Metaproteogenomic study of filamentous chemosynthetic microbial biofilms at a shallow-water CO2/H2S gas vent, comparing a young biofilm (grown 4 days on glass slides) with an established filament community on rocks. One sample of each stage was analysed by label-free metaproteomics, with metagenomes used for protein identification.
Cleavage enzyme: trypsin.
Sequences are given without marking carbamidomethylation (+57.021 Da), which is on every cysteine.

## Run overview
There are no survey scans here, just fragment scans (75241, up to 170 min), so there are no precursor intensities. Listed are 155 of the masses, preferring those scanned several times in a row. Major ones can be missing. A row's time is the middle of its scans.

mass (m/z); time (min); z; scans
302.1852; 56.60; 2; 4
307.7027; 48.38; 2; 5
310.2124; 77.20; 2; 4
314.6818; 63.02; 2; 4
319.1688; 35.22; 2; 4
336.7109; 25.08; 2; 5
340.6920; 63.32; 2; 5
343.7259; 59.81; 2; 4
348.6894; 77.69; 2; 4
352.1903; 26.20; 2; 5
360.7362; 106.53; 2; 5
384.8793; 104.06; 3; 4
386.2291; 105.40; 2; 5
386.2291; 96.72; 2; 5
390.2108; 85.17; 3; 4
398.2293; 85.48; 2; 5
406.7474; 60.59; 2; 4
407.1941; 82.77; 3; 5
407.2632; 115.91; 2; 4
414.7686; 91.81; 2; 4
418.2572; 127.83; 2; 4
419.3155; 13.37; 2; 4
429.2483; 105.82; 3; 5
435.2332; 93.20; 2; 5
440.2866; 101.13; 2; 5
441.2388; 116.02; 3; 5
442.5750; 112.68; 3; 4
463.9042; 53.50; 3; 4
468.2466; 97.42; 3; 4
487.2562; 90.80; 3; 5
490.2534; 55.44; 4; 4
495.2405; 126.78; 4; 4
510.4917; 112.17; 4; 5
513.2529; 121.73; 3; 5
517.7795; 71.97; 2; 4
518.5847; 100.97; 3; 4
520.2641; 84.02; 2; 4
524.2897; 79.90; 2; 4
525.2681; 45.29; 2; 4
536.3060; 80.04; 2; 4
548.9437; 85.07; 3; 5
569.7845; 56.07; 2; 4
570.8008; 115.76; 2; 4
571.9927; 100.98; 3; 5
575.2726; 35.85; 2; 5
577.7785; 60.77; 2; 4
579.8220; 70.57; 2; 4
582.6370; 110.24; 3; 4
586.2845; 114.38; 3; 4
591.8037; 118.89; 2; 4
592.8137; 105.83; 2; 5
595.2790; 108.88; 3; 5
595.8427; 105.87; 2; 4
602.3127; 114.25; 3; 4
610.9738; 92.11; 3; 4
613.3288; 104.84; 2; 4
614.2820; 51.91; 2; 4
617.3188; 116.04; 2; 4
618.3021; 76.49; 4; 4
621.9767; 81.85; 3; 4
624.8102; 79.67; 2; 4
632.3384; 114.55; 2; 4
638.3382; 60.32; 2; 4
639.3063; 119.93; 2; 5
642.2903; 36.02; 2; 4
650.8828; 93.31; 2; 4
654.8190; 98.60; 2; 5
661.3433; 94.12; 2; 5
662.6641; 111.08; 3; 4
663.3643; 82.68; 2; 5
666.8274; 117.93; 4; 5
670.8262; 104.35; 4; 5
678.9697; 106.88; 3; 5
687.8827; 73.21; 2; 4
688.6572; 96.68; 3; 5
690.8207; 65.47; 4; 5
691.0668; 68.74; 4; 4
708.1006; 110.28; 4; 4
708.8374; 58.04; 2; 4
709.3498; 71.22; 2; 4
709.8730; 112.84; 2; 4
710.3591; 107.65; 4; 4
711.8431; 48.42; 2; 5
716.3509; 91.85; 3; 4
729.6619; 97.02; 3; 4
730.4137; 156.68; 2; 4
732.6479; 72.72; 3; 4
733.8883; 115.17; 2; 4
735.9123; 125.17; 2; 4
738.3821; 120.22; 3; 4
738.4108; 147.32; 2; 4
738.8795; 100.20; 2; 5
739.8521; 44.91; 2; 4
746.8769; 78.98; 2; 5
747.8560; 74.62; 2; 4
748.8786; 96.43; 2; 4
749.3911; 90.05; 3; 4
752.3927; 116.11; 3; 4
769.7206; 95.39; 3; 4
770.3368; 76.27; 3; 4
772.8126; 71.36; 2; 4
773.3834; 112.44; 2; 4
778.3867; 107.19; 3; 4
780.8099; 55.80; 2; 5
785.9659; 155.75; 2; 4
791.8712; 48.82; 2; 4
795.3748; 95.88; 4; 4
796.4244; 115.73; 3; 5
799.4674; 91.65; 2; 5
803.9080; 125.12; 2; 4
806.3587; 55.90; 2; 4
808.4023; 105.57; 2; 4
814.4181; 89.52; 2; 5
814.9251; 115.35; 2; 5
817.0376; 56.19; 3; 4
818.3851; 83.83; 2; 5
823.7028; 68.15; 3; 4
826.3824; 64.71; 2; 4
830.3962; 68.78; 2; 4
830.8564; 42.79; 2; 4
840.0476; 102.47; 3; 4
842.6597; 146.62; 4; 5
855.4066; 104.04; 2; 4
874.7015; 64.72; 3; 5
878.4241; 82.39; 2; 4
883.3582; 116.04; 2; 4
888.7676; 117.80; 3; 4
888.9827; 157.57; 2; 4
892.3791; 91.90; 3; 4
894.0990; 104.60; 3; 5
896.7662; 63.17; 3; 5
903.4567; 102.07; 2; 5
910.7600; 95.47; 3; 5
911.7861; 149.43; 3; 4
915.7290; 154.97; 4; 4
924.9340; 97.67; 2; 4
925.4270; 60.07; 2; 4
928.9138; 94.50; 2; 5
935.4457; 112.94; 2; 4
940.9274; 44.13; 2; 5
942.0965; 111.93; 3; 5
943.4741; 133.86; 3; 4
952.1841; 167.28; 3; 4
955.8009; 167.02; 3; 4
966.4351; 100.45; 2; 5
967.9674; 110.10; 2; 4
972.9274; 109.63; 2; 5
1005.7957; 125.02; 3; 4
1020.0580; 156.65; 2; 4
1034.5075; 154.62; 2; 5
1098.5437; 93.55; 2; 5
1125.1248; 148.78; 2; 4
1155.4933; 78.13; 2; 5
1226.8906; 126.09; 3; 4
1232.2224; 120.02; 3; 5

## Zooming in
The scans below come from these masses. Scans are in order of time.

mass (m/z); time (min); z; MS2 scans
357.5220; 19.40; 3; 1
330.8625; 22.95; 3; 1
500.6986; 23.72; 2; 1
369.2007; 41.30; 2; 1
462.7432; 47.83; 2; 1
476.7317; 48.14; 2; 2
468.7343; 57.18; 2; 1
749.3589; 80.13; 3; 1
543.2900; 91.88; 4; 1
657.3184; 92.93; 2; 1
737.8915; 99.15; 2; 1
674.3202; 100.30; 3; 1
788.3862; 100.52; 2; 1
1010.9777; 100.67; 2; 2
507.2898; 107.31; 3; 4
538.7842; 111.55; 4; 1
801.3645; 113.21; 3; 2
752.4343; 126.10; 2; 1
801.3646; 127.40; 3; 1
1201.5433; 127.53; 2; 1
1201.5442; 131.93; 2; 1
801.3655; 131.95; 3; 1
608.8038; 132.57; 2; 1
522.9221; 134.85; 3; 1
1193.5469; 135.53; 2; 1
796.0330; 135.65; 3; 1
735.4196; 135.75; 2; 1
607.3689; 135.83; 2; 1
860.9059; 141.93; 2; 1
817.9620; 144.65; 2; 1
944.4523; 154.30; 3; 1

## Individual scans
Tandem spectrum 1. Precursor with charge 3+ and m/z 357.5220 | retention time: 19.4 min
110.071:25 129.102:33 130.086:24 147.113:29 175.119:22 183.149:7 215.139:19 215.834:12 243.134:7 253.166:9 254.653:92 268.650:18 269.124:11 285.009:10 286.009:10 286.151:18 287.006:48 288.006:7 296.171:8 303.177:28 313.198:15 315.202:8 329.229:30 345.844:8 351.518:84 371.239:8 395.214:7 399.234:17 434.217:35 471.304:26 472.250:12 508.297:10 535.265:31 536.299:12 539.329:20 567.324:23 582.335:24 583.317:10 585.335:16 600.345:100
Fragment matches: 175.119 is y1 +R | 303.177 is y2 +Q | 434.217 is y3 +M | 535.265 is y4 +T | 399.234 is b3 +IRE | 536.299 is b4 +H | 268.650 is b4(2+) | 286.151 is y2-NH3 | 253.166 is b2-NH3 | 371.239 is a3 | 508.297 is a4 | 351.518 is parent-H2O(3+) | 110.071 is H immonium
Best hit: IREHTMQR
Reliability: secure

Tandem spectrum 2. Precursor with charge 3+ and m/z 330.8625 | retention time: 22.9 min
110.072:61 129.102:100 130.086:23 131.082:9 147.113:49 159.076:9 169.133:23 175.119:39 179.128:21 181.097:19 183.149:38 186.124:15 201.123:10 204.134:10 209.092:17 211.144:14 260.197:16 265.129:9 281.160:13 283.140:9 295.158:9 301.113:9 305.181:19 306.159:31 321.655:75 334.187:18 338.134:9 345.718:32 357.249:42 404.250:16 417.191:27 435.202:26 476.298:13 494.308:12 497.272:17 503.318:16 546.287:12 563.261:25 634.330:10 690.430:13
Fragment matches: 147.113 is y1 +K | 260.197 is y2 +I | 357.249 is y3 +P | 179.128 is y3(2+) | 494.308 is y4 +H | 690.430 is y6 +PV | 345.718 is y6(2+) | 497.272 is b5 | 634.330 is b6 +H | 129.102 is y1-H2O | 130.086 is y1-NH3 | 476.298 is y4-H2O | 283.140 is b3-H2O | 334.187 is internal PVH | 110.072 is H immonium
Best hit: DGKPVHPIK
Reliability: secure

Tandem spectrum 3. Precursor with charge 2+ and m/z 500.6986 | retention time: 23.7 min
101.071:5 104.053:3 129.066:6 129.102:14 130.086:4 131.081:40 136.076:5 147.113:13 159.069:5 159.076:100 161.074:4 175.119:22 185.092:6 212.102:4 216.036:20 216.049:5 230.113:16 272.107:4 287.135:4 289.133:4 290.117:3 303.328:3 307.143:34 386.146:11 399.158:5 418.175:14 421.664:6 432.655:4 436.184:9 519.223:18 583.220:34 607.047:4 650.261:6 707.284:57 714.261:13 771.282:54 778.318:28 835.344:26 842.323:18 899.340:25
Fragment matches: 147.113 is y1 +K | 307.143 is y2 +C | 436.184 is y3 +E | 583.220 is y4 +M[Oxidation] | 714.261 is y5 +M | 771.282 is y6 +G | 386.146 is y6(2+) | 842.323 is y7 +A | 421.664 is y7(2+) | 899.340 is y8 +G | 159.076 is b2 +TG | 230.113 is b3 +A | 287.135 is b4 +G | 418.175 is b5 +M | 129.102 is y1-H2O | 130.086 is y1-NH3 | 289.133 is y2-H2O | 290.117 is y2-NH3 | 519.223 is y4-CH4SO | 650.261 is y5-CH4SO | 707.284 is y6-CH4SO | 778.318 is y7-CH4SO | 835.344 is y8-CH4SO | 212.102 is b3-H2O | 131.081 is a2 | 101.071 is internal GA-CO | 129.066 is internal GA | 104.053 is M immonium
Best hit: TGAGMM[Oxidation]ECK
Reliability: favoured
Also possible: TGAGM[Oxidation]MECK (outside chance)
The site of the modification is ambiguous.

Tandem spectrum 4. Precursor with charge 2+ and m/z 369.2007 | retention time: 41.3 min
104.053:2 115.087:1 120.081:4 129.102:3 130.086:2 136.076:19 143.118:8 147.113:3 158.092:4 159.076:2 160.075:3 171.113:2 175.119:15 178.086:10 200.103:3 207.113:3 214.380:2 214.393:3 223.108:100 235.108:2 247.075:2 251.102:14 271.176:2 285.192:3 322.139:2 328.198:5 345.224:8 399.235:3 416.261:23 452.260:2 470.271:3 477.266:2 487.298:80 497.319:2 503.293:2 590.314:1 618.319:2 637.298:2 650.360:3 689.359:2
Fragment matches: 175.119 is y1 +R | 345.224 is y3 +GL | 416.261 is y4 +A | 487.298 is y5 +A | 650.360 is y6 +Y | 251.102 is b2 +SY | 322.139 is b3 +A | 158.092 is y1-NH3 | 271.176 is y2-NH3 | 328.198 is y3-NH3 | 399.235 is y4-NH3 | 470.271 is y5-NH3 | 223.108 is a2 | 143.118 is internal GL-CO | 171.113 is internal GL | 200.103 is internal AAG | 207.113 is internal YA-CO | 235.108 is internal YA | 136.076 is Y immonium
Best hit: SYAAGLR
Reliability: probable

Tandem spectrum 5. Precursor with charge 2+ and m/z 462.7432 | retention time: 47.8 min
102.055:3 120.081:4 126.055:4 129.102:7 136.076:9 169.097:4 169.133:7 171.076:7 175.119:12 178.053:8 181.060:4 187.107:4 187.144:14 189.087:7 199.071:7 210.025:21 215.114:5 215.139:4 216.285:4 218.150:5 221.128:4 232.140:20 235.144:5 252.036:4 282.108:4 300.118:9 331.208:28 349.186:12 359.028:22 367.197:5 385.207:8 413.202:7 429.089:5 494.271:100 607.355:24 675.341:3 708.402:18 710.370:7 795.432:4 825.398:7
Fragment matches: 175.119 is y1 +R | 232.140 is y2 +G | 331.208 is y3 +V | 494.271 is y4 +Y | 607.355 is y5 +I | 708.402 is y6 +T | 795.432 is y7 +S | 215.114 is y2-NH3 | 199.071 is b2-H2O | 300.118 is b3-H2O | 413.202 is b4-H2O | 102.055 is a1 | 189.087 is a2 | 187.144 is internal TI-CO | 215.139 is internal TI | 136.076 is Y immonium
Best hit: ESTIYVGR
Reliability: secure

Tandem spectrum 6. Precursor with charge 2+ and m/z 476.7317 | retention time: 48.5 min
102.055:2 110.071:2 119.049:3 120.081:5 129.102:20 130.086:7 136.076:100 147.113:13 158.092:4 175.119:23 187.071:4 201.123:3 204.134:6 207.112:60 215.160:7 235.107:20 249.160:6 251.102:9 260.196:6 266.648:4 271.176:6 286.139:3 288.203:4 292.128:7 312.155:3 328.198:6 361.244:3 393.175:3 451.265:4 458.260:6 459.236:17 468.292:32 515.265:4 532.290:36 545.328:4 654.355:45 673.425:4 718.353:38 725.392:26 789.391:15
Fragment matches: 175.119 is y1 +R | 288.203 is y2 +L | 532.290 is y4 +PM[Oxidation] | 266.648 is y4(2+) | 718.353 is y6 +GE | 789.391 is y7 +A | 235.107 is b2 +YA | 292.128 is b3 +G | 158.092 is y1-NH3 | 271.176 is y2-NH3 | 468.292 is y4-CH4SO | 515.265 is y4-NH3 | 654.355 is y6-CH4SO | 725.392 is y7-CH4SO | 207.112 is a2 | 187.071 is internal GE | 102.055 is E immonium | 136.076 is Y immonium
Best hit: YAGEPM[Oxidation]LR
Reliability: secure

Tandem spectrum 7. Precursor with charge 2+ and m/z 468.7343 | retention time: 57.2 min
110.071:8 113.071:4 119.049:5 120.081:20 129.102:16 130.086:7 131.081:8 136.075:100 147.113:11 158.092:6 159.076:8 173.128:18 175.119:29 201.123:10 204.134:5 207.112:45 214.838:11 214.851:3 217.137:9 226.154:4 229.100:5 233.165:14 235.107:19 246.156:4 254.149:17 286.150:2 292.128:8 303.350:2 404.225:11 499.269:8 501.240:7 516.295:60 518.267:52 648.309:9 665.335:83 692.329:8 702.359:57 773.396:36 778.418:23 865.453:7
Relative to scan 6, this peptide measures about 15.99 Da lighter. The peaks in common include that scan's b2, b3 and y1. Moved by the same mass: scan 6's y4 to 516.295, y6 to 702.359, y7 to 773.396.
Fragment matches: 175.119 is y1 +R | 516.295 is y4 +PML | 702.359 is y6 +GE | 773.396 is y7 +A | 235.107 is b2 +YA | 292.128 is b3 +G | 158.092 is y1-NH3 | 499.269 is y4-NH3 | 207.112 is a2 | 229.100 is internal PM | 136.075 is Y immonium
Best hit: YAGEPMLR
Reliability: probable

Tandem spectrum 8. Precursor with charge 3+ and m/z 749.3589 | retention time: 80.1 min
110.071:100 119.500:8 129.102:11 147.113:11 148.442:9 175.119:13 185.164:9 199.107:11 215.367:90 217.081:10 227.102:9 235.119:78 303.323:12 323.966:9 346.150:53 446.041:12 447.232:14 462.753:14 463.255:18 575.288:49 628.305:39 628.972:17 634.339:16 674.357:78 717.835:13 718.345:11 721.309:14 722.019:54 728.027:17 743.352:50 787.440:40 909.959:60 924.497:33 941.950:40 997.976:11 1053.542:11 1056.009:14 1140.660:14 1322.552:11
Fragment matches: -
Best hit: no peptide assigned

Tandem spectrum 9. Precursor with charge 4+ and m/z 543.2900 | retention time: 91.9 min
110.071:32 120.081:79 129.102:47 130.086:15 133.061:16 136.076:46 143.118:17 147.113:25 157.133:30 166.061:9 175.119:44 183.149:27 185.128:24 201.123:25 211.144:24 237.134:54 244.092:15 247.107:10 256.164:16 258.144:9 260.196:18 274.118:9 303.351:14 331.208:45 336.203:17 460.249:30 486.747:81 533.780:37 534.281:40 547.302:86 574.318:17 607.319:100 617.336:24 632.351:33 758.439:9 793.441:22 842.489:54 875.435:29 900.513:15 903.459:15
Fragment matches: 175.119 is y1 +R | 331.208 is y3 +GV | 460.249 is y4 +E | 607.319 is y5 +F | 237.134 is b2 +VH | 336.203 is b3 +V | 110.071 is H immonium | 120.081 is F immonium | 136.076 is Y immonium
Best hit: VHVLTHTLHYGM[Oxidation]GVFEGVR at M+2
Reliability: favoured

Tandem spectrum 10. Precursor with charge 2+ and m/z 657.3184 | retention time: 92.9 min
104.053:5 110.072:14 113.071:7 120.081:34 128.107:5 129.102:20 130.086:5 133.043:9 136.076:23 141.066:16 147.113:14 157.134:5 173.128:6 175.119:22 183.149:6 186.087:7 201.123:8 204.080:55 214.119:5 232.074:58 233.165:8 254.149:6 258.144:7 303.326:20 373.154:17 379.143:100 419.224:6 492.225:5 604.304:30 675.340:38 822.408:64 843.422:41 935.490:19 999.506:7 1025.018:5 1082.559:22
Fragment matches: 147.113 is y1 +K | 419.224 is y4 +GSQ | 604.304 is y6 +GQ | 675.340 is y7 +A | 822.408 is y8 +F | 935.490 is y9 +L | 1082.559 is y10 +F | 232.074 is b2 +CA | 379.143 is b3 +F | 492.225 is b4 +L | 129.102 is y1-H2O | 130.086 is y1-NH3 | 258.144 is y2-NH3 | 133.043 is a1 | 204.080 is a2 | 186.087 is internal GQ | 120.081 is F immonium
Best hit: CAFLFAGQGSQK
Reliability: secure

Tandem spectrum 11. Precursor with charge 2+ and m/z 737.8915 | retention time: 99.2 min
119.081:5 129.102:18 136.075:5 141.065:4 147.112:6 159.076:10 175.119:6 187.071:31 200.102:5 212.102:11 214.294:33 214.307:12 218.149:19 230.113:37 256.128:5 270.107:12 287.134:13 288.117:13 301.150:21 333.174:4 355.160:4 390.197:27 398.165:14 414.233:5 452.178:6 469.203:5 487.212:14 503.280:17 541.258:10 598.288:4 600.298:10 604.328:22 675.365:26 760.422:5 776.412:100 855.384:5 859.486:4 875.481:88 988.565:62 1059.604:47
Fragment matches: 147.112 is y1 +K | 218.149 is y2 +A | 333.174 is y3 +D | 390.197 is y4 +G | 503.280 is y5 +L | 604.328 is y6 +T | 675.365 is y7 +A | 776.412 is y8 +T | 875.481 is y9 +V | 988.565 is y10 +L | 1059.604 is y11 +A | 187.071 is b2 +GQ[Deamidated] | 288.117 is b3 +T | 487.212 is b5 +QA | 600.298 is b6 +L | 129.102 is y1-H2O | 270.107 is b3-H2O | 398.165 is b4-H2O | 469.203 is b5-H2O | 159.076 is a2 | 200.102 is internal QA | 212.102 is internal TQ-H2O | 230.113 is internal TQ | 301.150 is internal TQA | 414.233 is internal TQAL
Best hit: GQ[Deamidated]TQALVTATLGDAK
Reliability: secure

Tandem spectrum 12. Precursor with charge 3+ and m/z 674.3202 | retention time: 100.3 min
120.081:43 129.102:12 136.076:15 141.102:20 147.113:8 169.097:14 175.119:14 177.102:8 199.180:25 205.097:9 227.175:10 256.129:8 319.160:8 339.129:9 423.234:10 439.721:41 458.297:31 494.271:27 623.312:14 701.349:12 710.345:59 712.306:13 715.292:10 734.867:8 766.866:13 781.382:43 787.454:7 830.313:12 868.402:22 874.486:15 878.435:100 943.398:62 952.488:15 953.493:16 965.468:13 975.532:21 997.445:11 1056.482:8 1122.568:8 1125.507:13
Fragment matches: 175.119 is y1 +R | 423.234 is y3 +FT | 494.271 is y4 +A | 623.312 is y5 +E | 710.345 is y6 +S | 781.382 is y7 +A | 878.435 is y8 +P | 439.721 is y8(2+) | 965.468 is y9 +S | 943.398 is b9 | 1056.482 is b10 +L | 1125.507 is b11-H2O | 141.102 is internal PA-CO | 169.097 is internal PA | 256.129 is internal SPA | 120.081 is F immonium
Best hit: IPGETNTDDLSPASEAFTR
Reliability: secure

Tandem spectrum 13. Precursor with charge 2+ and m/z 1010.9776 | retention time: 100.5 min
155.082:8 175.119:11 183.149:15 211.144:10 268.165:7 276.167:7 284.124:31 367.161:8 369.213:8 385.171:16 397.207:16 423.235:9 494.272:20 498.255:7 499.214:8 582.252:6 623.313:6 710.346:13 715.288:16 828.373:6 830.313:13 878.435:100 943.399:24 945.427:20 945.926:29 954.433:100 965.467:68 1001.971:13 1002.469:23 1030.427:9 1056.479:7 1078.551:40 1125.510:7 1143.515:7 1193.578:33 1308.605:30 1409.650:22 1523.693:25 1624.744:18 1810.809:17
The same neutral mass as scan 12, in a different charge state and at about the same time. Shared peaks include that scan's b10, y1, y3, y4, y5, y6, y8 and y9.
Fragment matches: 175.119 is y1 +R | 276.167 is y2 +T | 423.235 is y3 +F | 494.272 is y4 +A | 623.313 is y5 +E | 710.346 is y6 +S | 878.435 is y8 +PA | 965.467 is y9 +S | 1078.551 is y10 +L | 1193.578 is y11 +D | 1308.605 is y12 +D | 1409.650 is y13 +T | 1523.693 is y14 +N | 1624.744 is y15 +T | 1810.809 is y17 +GE | 954.433 is y18(2+) +P | 211.144 is b2 +IP | 268.165 is b3 +G | 397.207 is b4 +E | 498.255 is b5 +T | 828.373 is b8 +NTD | 943.399 is b9 +D | 1056.479 is b10 +L | 1143.515 is b11 +S | 945.427 is y18-H2O(2+) | 945.926 is y18-NH3(2+) | 1125.510 is b11-H2O | 183.149 is a2 | 369.213 is a4 | 1001.971 is parent-H2O(2+) | 1002.469 is parent-NH3(2+) | 155.082 is internal PG | 284.124 is internal PGE | 385.171 is internal PGET | 499.214 is internal PGETN
Best hit: IPGETNTDDLSPASEAFTR
Reliability: secure

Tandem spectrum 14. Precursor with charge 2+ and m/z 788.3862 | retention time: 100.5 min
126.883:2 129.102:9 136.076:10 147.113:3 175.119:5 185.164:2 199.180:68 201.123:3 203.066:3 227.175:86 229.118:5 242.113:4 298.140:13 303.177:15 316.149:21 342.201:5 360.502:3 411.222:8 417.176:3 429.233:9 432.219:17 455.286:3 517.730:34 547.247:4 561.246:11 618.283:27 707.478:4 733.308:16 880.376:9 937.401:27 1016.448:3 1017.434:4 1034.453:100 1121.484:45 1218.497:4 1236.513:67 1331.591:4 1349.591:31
Fragment matches: 175.119 is y1 +R | 303.177 is y2 +Q | 432.219 is y3 +E | 547.247 is y4 +D | 618.283 is y5 +A | 733.308 is y6 +D | 880.376 is y7 +F | 937.401 is y8 +G | 1034.453 is y9 +P | 517.730 is y9(2+) | 1121.484 is y10 +S | 561.246 is y10(2+) | 1236.513 is y11 +D | 1349.591 is y12 +I | 227.175 is b2 +IL | 455.286 is b4 +ID | 1016.448 is y9-H2O | 1017.434 is y9-NH3 | 1218.497 is y11-H2O | 1331.591 is y12-H2O | 199.180 is a2 | 201.123 is internal ID-CO | 203.066 is internal DS | 229.118 is internal ID | 242.113 is internal SPG | 298.140 is internal IDS-H2O | 316.149 is internal IDS | 342.201 is internal LID | 417.176 is internal PGFD | 429.233 is internal LIDS
Best hit: ILIDSPGFDADEQR
Reliability: secure

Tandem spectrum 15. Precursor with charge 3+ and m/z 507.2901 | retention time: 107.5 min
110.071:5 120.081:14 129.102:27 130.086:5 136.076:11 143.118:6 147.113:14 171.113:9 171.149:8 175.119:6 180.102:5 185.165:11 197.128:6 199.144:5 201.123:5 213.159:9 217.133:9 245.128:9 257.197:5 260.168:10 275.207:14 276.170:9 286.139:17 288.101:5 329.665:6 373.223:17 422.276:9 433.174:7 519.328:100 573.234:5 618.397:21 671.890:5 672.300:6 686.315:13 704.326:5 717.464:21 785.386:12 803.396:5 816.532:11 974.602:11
Fragment matches: 147.113 is y1 +K | 275.207 is y2 +K | 422.276 is y3 +F | 519.328 is y4 +P | 260.168 is y4(2+) | 618.397 is y5 +V | 717.464 is y6 +V | 816.532 is y7 +V | 974.602 is y9 +GT | 171.113 is b2 +IG | 286.139 is b3 +D | 704.326 is b7 | 803.396 is b8 +V | 129.102 is y1-H2O | 130.086 is y1-NH3 | 257.197 is y2-H2O | 686.315 is b7-H2O | 785.386 is b8-H2O | 143.118 is a2 | 171.149 is internal VV-CO | 197.128 is internal VP | 199.144 is internal VV | 201.123 is internal TV | 217.133 is internal PF-CO | 245.128 is internal PF | 276.170 is internal FK | 373.223 is internal PFK | 433.174 is internal GDLM[Oxidation] | 120.081 is F immonium
Best hit: IGDLM[Oxidation]GTVVVPFKK
Reliability: secure

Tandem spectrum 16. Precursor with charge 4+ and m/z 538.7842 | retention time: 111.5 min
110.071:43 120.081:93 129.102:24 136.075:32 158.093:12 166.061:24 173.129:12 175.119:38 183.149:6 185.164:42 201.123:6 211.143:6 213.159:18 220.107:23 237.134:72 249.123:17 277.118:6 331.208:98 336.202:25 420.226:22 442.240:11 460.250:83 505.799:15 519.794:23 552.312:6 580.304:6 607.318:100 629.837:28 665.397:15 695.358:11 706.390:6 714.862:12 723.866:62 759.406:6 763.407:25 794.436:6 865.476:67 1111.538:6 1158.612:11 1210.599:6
Fragment matches: 175.119 is y1 +R | 331.208 is y3 +GV | 460.250 is y4 +E | 607.318 is y5 +F | 706.390 is y6 +V | 763.407 is y7 +G | 237.134 is b2 +VH | 336.202 is b3 +V | 519.794 is b9(2+) | 629.837 is b11(2+) +YG | 420.226 is b11(3+) | 695.358 is b12(2+) +M | 723.866 is b13(2+) +G | 158.093 is y1-NH3 | 442.240 is y4-H2O | 714.862 is b13-H2O(2+) | 185.164 is internal VL-CO | 213.159 is internal VL | 249.123 is internal FE-CO | 277.118 is internal FE | 110.071 is H immonium | 120.081 is F immonium | 136.075 is Y immonium
Best hit: VHVLTHTLHYGMGVFEGVR
Reliability: secure

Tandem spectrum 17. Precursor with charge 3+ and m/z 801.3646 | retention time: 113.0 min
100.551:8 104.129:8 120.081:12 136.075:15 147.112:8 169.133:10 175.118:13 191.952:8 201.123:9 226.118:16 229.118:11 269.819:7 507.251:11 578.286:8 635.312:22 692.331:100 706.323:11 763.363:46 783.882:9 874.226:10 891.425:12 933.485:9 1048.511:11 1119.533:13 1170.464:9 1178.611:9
Fragment matches: 175.118 is y1 +R | 507.251 is y5 | 578.286 is y6 +A | 635.312 is y7 +G | 692.331 is y8 +G | 763.363 is y9 +A | 891.425 is y10 +Q | 1119.533 is y12 +VE | 1170.464 is b10 | 201.123 is internal VE-CO | 229.118 is internal VE | 136.075 is Y immonium
Best hit: LMYEGNPM[Oxidation]SMIVEQAGGASSTGR
Reliability: outside chance
Also possible: LM[Oxidation]YEGNPMSMIVEQAGGASSTGR (outside chance); LMYEGNPMSM[Oxidation]IVEQAGGASSTGR (outside chance)
The site of the modification is ambiguous.

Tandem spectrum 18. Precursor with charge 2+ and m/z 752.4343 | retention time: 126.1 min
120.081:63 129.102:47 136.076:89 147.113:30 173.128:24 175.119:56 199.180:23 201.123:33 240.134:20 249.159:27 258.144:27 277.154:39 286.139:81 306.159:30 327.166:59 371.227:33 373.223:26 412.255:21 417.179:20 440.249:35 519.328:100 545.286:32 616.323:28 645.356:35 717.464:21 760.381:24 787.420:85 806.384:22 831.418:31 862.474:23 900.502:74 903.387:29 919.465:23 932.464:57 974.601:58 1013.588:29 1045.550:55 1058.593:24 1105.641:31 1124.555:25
Compared with scan 15, this peptide measures about 15.99 Da lighter. The peaks in common include scan 15's b3, y1, y4, y6 and y9.
Fragment matches: 147.113 is y1 +K | 519.328 is y4 +PFK | 717.464 is y6 +VV | 974.601 is y9 +GTV | 1105.641 is y10 +M | 286.139 is b3 +IGD | 129.102 is y1-H2O | 258.144 is a3 | 373.223 is internal PFK | 417.179 is internal GDLM | 120.081 is F immonium
Best hit: IGDLMGTVVVPFKK
Reliability: probable

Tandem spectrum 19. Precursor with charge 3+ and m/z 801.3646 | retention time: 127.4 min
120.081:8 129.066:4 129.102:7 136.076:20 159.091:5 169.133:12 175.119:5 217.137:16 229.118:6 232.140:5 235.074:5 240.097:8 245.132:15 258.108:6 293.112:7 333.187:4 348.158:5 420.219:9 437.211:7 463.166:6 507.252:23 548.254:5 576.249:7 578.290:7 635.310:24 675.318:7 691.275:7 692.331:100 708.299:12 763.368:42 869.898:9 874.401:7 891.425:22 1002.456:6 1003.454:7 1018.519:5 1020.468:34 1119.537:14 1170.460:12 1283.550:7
Fragment matches: 175.119 is y1 +R | 232.140 is y2 +G | 333.187 is y3 +T | 420.219 is y4 +S | 507.252 is y5 +S | 578.290 is y6 +A | 635.310 is y7 +G | 692.331 is y8 +G | 763.368 is y9 +A | 891.425 is y10 +Q | 1020.468 is y11 +E | 1119.537 is y12 +V | 245.132 is b2 +LM | 708.299 is b6 | 1170.460 is b10 | 1283.550 is b11 +I | 874.401 is y10-NH3 | 437.211 is y10-H2O(2+) | 1002.456 is y11-H2O | 576.249 is b5-H2O | 691.275 is b6-NH3 | 217.137 is a2 | 129.066 is internal AG | 229.118 is internal VE | 235.074 is internal M[Oxidation]S | 240.097 is internal EQ-H2O | 258.108 is internal EQ | 293.112 is internal YE | 463.166 is internal PM[Oxidation]SM | 675.318 is internal PM[Oxidation]SMIV | 136.076 is Y immonium | 1003.454 is y11-H2O M+1
Best hit: LMYEGNPM[Oxidation]SMIVEQAGGASSTGR
Reliability: uncertain
Also possible: LMYEGNPMSM[Oxidation]IVEQAGGASSTGR (uncertain)
The site of the modification is ambiguous.

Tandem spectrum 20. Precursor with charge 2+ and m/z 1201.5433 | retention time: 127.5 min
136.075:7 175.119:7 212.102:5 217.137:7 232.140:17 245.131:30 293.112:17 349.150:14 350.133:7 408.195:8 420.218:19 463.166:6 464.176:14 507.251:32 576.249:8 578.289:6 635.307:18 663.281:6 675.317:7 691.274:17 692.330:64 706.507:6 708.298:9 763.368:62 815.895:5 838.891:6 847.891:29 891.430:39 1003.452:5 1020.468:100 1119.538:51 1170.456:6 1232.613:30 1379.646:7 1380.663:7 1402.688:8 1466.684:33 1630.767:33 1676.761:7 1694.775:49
Fragment matches: 175.119 is y1 +R | 232.140 is y2 +G | 420.218 is y4 +ST | 507.251 is y5 +S | 578.289 is y6 +A | 635.307 is y7 +G | 692.330 is y8 +G | 763.368 is y9 +A | 891.430 is y10 +Q | 1020.468 is y11 +E | 1119.538 is y12 +V | 1232.613 is y13 +I | 1379.646 is y14 +M[Oxidation] | 1466.684 is y15 +S | 1694.775 is y17 +PM | 847.891 is y17(2+) | 245.131 is b2 +LM | 408.195 is b3 +Y | 708.298 is b6 +EGN | 1170.456 is b10 | 1003.452 is y11-NH3 | 1402.688 is y15-CH4SO | 1676.761 is y17-H2O | 815.895 is y17-CH4SO(2+) | 838.891 is y17-H2O(2+) | 576.249 is b5-H2O | 691.274 is b6-NH3 | 217.137 is a2 | 212.102 is internal NP | 293.112 is internal YE | 350.133 is internal YEG | 463.166 is internal PMSM[Oxidation] | 464.176 is internal YEGN | 675.317 is internal PMSM[Oxidation]IV | 136.075 is Y immonium
Best hit: LMYEGNPMSM[Oxidation]IVEQAGGASSTGR
Reliability: secure

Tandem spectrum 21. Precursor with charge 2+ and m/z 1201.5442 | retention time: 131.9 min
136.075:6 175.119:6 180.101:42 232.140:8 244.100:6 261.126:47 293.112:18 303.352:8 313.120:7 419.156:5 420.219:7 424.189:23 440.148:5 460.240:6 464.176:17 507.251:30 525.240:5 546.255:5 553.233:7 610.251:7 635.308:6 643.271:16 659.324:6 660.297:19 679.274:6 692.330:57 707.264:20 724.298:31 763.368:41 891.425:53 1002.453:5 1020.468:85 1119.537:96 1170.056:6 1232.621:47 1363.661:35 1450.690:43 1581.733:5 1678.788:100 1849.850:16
The same precursor as scan 20, but 4 min later. A modification may sit on another residue here, which would move the fragments between the two sites. The peaks in common include that scan's y5, y7, y8, y9, y10, y11, y12 and y13.
Fragment matches: 175.119 is y1 +R | 232.140 is y2 +G | 420.219 is y4 +ST | 507.251 is y5 +S | 635.308 is y7 +GA | 692.330 is y8 +G | 763.368 is y9 +A | 891.425 is y10 +Q | 1020.468 is y11 +E | 1119.537 is y12 +V | 1232.621 is y13 +I | 1363.661 is y14 +M | 1450.690 is y15 +S | 1581.733 is y16 +M | 1678.788 is y17 +P | 1849.850 is y19 +GN | 261.126 is b2 +LM[Oxidation] | 424.189 is b3 +Y | 553.233 is b4 +E | 610.251 is b5 +G | 724.298 is b6 +N | 1002.453 is y11-H2O | 546.255 is b5-CH4SO | 660.297 is b6-CH4SO | 707.264 is b6-NH3 | 525.240 is a4 | 293.112 is internal YE | 440.148 is internal M[Oxidation]YE | 464.176 is internal YEGN | 659.324 is internal PMSMIV | 136.075 is Y immonium
Best hit: LM[Oxidation]YEGNPMSMIVEQAGGASSTGR
Reliability: secure

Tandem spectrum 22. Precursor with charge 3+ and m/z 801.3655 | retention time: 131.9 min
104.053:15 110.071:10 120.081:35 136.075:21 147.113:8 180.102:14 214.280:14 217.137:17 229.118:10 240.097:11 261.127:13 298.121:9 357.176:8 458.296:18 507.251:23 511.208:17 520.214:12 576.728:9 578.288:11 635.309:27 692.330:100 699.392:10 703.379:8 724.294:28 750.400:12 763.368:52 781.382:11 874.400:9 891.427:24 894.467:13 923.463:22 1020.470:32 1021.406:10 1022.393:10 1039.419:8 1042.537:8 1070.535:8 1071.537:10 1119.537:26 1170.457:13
Same neutral mass as scan 21, at another charge and at about the same time. Recurring here: that scan's b6, y5, y7, y8, y9, y10, y11 and y12.
Fragment matches: 507.251 is y5 | 578.288 is y6 +A | 635.309 is y7 +G | 692.330 is y8 +G | 763.368 is y9 +A | 891.427 is y10 +Q | 1020.470 is y11 +E | 1119.537 is y12 +V | 261.127 is b2 +LM[Oxidation] | 724.294 is b6 | 1039.419 is b9 +PMS | 1170.457 is b10 +M | 874.400 is y10-NH3 | 1021.406 is b9-H2O | 1022.393 is b9-NH3 | 229.118 is internal VE | 357.176 is internal VEQ | 104.053 is M immonium | 136.075 is Y immonium
Best hit: LM[Oxidation]YEGNPMSMIVEQAGGASSTGR
Reliability: secure

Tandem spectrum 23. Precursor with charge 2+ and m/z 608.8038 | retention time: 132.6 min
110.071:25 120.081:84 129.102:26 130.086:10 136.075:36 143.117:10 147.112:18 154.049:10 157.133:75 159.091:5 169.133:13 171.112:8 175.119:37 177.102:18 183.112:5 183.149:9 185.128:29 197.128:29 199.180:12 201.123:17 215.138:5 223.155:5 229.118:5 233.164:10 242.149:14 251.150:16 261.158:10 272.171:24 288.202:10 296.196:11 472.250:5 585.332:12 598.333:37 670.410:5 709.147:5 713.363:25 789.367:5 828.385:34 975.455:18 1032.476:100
Fragment matches: 175.119 is y1 +R | 288.202 is y2 +I | 598.333 is y4 +YF | 713.363 is y5 +D | 828.385 is y6 +D | 975.455 is y7 +F | 1032.476 is y8 +G | 185.128 is b2 +AL | 242.149 is b3 +G | 157.133 is a2 | 143.117 is internal LG-CO | 171.112 is internal LG | 233.164 is internal FI-CO | 261.158 is internal FI | 120.081 is F immonium | 136.075 is Y immonium
Best hit: ALGFDDYFIR
Reliability: secure

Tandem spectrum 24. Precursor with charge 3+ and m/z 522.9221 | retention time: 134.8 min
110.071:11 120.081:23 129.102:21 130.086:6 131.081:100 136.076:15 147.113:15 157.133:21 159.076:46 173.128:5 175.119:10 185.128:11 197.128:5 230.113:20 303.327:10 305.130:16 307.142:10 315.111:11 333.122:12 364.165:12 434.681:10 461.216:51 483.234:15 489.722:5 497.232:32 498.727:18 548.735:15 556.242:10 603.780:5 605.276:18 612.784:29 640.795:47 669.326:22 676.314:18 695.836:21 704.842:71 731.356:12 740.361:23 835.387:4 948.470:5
Fragment matches: 147.113 is y1 +K | 307.142 is y2 +C | 364.165 is y3 +G | 461.216 is y4 +P | 498.727 is y9(2+) | 556.242 is y10(2+) +D | 612.784 is y11(2+) +L | 669.326 is y12(2+) +I | 704.842 is y13(2+) +A | 740.361 is y14(2+) +A | 159.076 is b2 +SA | 230.113 is b3 +A | 129.102 is y1-H2O | 130.086 is y1-NH3 | 489.722 is y9-H2O(2+) | 603.780 is y11-H2O(2+) | 695.836 is y13-H2O(2+) | 731.356 is y14-H2O(2+) | 131.081 is a2 | 157.133 is internal AI-CO | 185.128 is internal AI | 315.111 is internal PGC
Best hit: SAAILDLAAEIPGCK and a calcium ion in place of two protons (+37.947 Da), position not fixed by the fragments
Reliability: probable

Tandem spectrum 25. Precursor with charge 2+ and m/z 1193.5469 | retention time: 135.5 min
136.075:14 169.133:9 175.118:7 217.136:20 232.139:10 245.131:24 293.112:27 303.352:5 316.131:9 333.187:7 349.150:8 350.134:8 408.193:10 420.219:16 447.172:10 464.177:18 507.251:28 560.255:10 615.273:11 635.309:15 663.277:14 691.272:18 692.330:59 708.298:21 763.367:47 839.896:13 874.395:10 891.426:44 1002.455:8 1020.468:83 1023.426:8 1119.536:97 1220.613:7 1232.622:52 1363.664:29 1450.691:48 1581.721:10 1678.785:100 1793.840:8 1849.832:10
Compared with scan 20, the neutral mass is about 15.99 Da lighter. The peaks in common include scan 20's y5, y7, y8, y9, y10, y11, y12 and y13. Moved by the same mass, divided by the ion's charge: that scan's y14 to 1363.664, y15 to 1450.691, y17 to 1678.785, y17(2+) to 839.896.
Fragment matches: 175.118 is y1 +R | 232.139 is y2 +G | 333.187 is y3 +T | 420.219 is y4 +S | 507.251 is y5 +S | 635.309 is y7 +GA | 692.330 is y8 +G | 763.367 is y9 +A | 891.426 is y10 +Q | 1020.468 is y11 +E | 1119.536 is y12 +V | 1232.622 is y13 +I | 1363.664 is y14 +M | 1450.691 is y15 +S | 1581.721 is y16 +M | 1678.785 is y17 +P | 839.896 is y17(2+) | 245.131 is b2 +LM | 408.193 is b3 +Y | 708.298 is b6 +EGN | 1023.426 is b9 +PMS | 874.395 is y10-NH3 | 1002.455 is y11-H2O | 691.272 is b6-NH3 | 217.136 is a2 | 293.112 is internal YE | 316.131 is internal PMS | 350.134 is internal YEG | 447.172 is internal PMSM | 464.177 is internal YEGN | 560.255 is internal PMSMI | 136.075 is Y immonium
Best hit: LMYEGNPMSMIVEQAGGASSTGR
Reliability: secure

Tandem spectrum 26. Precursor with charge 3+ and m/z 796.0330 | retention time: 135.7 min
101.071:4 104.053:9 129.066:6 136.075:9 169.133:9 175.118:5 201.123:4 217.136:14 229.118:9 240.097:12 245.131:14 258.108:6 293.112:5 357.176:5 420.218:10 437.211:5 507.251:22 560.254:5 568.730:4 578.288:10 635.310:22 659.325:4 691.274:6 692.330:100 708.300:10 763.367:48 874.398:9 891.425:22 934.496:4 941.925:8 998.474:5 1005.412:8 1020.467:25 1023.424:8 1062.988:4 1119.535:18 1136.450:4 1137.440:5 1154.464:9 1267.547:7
Same neutral mass as scan 25, in a different charge state and at about the same time. The peaks in common include that scan's y4, y5, y7, y8, y9, y10, y11 and y12.
Fragment matches: 175.118 is y1 +R | 420.218 is y4 +STG | 507.251 is y5 +S | 578.288 is y6 +A | 635.310 is y7 +G | 692.330 is y8 +G | 763.367 is y9 +A | 891.425 is y10 +Q | 1020.467 is y11 +E | 1119.535 is y12 +V | 245.131 is b2 +LM | 708.300 is b6 | 1023.424 is b9 +PMS | 1154.464 is b10 +M | 1267.547 is b11 +I | 874.398 is y10-NH3 | 437.211 is y10-H2O(2+) | 691.274 is b6-NH3 | 1005.412 is b9-H2O | 1136.450 is b10-H2O | 1137.440 is b10-NH3 | 217.136 is a2 | 129.066 is internal AG | 201.123 is internal VE-CO | 229.118 is internal VE | 240.097 is internal EQ-H2O | 258.108 is internal EQ | 293.112 is internal YE | 357.176 is internal VEQ | 560.254 is internal PMSMI | 659.325 is internal PMSMIV | 101.071 is Q immonium | 104.053 is M immonium | 136.075 is Y immonium
Best hit: LMYEGNPMSMIVEQAGGASSTGR
Reliability: secure

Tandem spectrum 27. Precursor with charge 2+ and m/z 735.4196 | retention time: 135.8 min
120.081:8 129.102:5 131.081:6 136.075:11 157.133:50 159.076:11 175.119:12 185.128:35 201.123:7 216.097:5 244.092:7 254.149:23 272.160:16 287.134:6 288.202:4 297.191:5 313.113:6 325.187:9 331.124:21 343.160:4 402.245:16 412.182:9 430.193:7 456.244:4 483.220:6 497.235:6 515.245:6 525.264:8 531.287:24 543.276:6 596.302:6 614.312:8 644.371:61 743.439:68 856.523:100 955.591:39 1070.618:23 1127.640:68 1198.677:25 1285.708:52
Fragment matches: 175.119 is y1 +R | 288.202 is y2 +L | 402.245 is y3 +N | 531.287 is y4 +E | 644.371 is y5 +L | 743.439 is y6 +V | 856.523 is y7 +L | 955.591 is y8 +V | 1070.618 is y9 +D | 1127.640 is y10 +G | 1198.677 is y11 +A | 1285.708 is y12 +S | 185.128 is b2 +AL | 272.160 is b3 +S | 515.245 is b6 +AGD | 614.312 is b7 +V | 254.149 is b3-H2O | 325.187 is b4-H2O | 497.235 is b6-H2O | 596.302 is b7-H2O | 157.133 is a2 | 131.081 is internal SA-CO | 159.076 is internal SA | 201.123 is internal LS | 216.097 is internal SAG | 244.092 is internal EN | 331.124 is internal SAGD | 343.160 is internal AGDV | 456.244 is internal VLEN
Best hit: ALSAGDVLVLENLR
Reliability: secure

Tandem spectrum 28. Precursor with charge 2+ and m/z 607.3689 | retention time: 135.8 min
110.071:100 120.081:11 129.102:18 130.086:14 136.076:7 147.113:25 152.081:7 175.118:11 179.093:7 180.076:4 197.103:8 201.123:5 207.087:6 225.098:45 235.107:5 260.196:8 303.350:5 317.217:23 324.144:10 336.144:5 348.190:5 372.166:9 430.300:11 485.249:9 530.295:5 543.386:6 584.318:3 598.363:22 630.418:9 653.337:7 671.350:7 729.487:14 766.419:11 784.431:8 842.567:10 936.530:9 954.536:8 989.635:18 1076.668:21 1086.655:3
Fragment matches: 147.113 is y1 +K | 260.196 is y2 +I | 317.217 is y3 +G | 430.300 is y4 +L | 543.386 is y5 +L | 630.418 is y6 +S | 729.487 is y7 +V | 842.567 is y8 +I | 989.635 is y9 +F | 1076.668 is y10 +S | 225.098 is b2 +HS | 372.166 is b3 +F | 485.249 is b4 +I | 584.318 is b5 +V | 671.350 is b6 +S | 784.431 is b7 +L | 954.536 is b9 +LG | 129.102 is y1-H2O | 130.086 is y1-NH3 | 207.087 is b2-H2O | 653.337 is b6-H2O | 766.419 is b7-H2O | 936.530 is b9-H2O | 197.103 is a2 | 598.363 is parent-H2O(2+) | 201.123 is internal SL | 235.107 is internal SF | 348.190 is internal SFI | 110.071 is H immonium | 120.081 is F immonium
Best hit: HSFIVSLLGIK
Reliability: secure

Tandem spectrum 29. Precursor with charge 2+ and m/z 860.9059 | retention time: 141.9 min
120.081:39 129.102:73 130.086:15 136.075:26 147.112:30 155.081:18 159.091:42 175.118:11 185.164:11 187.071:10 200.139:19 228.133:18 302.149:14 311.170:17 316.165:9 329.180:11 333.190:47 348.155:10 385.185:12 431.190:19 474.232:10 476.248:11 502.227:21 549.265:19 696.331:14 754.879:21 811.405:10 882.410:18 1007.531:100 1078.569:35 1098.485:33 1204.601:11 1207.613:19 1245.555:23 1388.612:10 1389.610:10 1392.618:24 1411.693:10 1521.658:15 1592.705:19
Fragment matches: -
Best hit: unidentified

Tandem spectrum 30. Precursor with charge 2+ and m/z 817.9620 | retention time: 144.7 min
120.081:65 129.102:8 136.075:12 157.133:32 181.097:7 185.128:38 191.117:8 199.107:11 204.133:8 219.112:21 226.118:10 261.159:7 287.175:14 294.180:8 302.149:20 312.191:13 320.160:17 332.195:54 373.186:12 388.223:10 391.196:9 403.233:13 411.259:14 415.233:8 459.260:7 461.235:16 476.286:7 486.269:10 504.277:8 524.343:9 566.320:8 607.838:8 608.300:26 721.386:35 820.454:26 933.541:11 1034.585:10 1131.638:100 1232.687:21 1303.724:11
Fragment matches: 204.133 is y2 +GK | 461.235 is y4 +EQ | 608.300 is y5 +F | 721.386 is y6 +L | 820.454 is y7 +V | 933.541 is y8 +I | 1034.585 is y9 +T | 1131.638 is y10 +P | 566.320 is y10(2+) | 1232.687 is y11 +T | 185.128 is b2 +AL | 332.195 is b3 +F | 403.233 is b4 +A | 504.277 is b5 +T | 1303.724 is b12 | 129.102 is y1-H2O | 607.838 is y11-H2O(2+) | 486.269 is b5-H2O | 157.133 is a2 | 476.286 is a5 | 181.097 is internal TP-H2O | 191.117 is internal FA-CO | 199.107 is internal TP | 219.112 is internal FA | 261.159 is internal LF | 294.180 is internal PTI-H2O | 302.149 is internal FAT-H2O | 312.191 is internal PTI | 320.160 is internal FAT | 411.259 is internal PTIV | 524.343 is internal PTIVL | 120.081 is F immonium
Best hit: ALFATPTIVLFEQGK
Reliability: secure

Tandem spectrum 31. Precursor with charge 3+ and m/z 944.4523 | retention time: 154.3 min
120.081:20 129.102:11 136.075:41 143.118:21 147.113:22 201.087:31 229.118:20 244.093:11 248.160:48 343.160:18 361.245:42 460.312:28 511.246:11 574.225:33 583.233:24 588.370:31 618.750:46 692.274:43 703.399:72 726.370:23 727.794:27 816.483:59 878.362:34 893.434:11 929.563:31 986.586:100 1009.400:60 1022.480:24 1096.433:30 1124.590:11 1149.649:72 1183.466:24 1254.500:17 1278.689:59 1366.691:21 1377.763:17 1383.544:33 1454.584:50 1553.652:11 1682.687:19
Fragment matches: 147.113 is y1 +K | 248.160 is y2 +T | 361.245 is y3 +L | 460.312 is y4 +V | 588.370 is y5 +Q | 703.399 is y6 +D | 816.483 is y7 +I | 929.563 is y8 +L | 986.586 is y9 +G | 1149.649 is y10 +Y | 1278.689 is y11 +E | 1377.763 is y12 +V | 878.362 is b7 | 1009.400 is b8 +M | 1096.433 is b9 +S | 1183.466 is b10 +S | 1254.500 is b11 +A | 1383.544 is b12 +E | 692.274 is b12(2+) | 1454.584 is b13 +A | 727.794 is b13(2+) | 1553.652 is b14 +V | 1682.687 is b15 +E | 129.102 is y1-H2O | 583.233 is b10-H2O(2+) | 618.750 is b11-H2O(2+) | 201.087 is internal AE | 229.118 is internal VE | 244.093 is internal DQ | 343.160 is internal DQV | 120.081 is F immonium | 136.075 is Y immonium
Best hit: DTERDNFMSSAEAVEYGLIDQVLTK
Reliability: secure

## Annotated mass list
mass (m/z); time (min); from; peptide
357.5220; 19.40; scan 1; IREHTMQR
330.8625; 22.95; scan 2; DGKPVHPIK
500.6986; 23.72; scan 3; TGAGMM[Oxidation]ECK (site uncertain)
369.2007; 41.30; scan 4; SYAAGLR
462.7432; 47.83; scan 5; ESTIYVGR
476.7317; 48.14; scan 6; YAGEPM[Oxidation]LR
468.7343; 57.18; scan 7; YAGEPMLR
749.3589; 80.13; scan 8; unknown
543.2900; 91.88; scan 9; VHVLTHTLHYGM[Oxidation]GVFEGVR at M+2 (uncertain)
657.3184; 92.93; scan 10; CAFLFAGQGSQK
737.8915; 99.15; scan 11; GQ[Deamidated]TQALVTATLGDAK
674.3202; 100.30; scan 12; IPGETNTDDLSPASEAFTR
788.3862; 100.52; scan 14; ILIDSPGFDADEQR
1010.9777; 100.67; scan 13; IPGETNTDDLSPASEAFTR
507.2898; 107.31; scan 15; IGDLM[Oxidation]GTVVVPFKK
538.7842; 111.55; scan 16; VHVLTHTLHYGMGVFEGVR
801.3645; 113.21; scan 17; LMYEGNPM[Oxidation]SMIVEQAGGASSTGR (site uncertain)
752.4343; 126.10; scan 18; IGDLMGTVVVPFKK
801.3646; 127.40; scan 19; LMYEGNPM[Oxidation]SMIVEQAGGASSTGR (site uncertain)
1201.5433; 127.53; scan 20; LMYEGNPMSM[Oxidation]IVEQAGGASSTGR
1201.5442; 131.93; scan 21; LM[Oxidation]YEGNPMSMIVEQAGGASSTGR
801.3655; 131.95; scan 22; LM[Oxidation]YEGNPMSMIVEQAGGASSTGR
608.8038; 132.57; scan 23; ALGFDDYFIR
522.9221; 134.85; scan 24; SAAILDLAAEIPGCK and a calcium ion in place of two protons (+37.947 Da), position not fixed by the fragments
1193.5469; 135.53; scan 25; LMYEGNPMSMIVEQAGGASSTGR
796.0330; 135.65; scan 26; LMYEGNPMSMIVEQAGGASSTGR
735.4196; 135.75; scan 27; ALSAGDVLVLENLR
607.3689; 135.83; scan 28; HSFIVSLLGIK
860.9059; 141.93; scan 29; unknown
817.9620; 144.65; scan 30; ALFATPTIVLFEQGK
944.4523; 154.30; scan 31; DTERDNFMSSAEAVEYGLIDQVLTK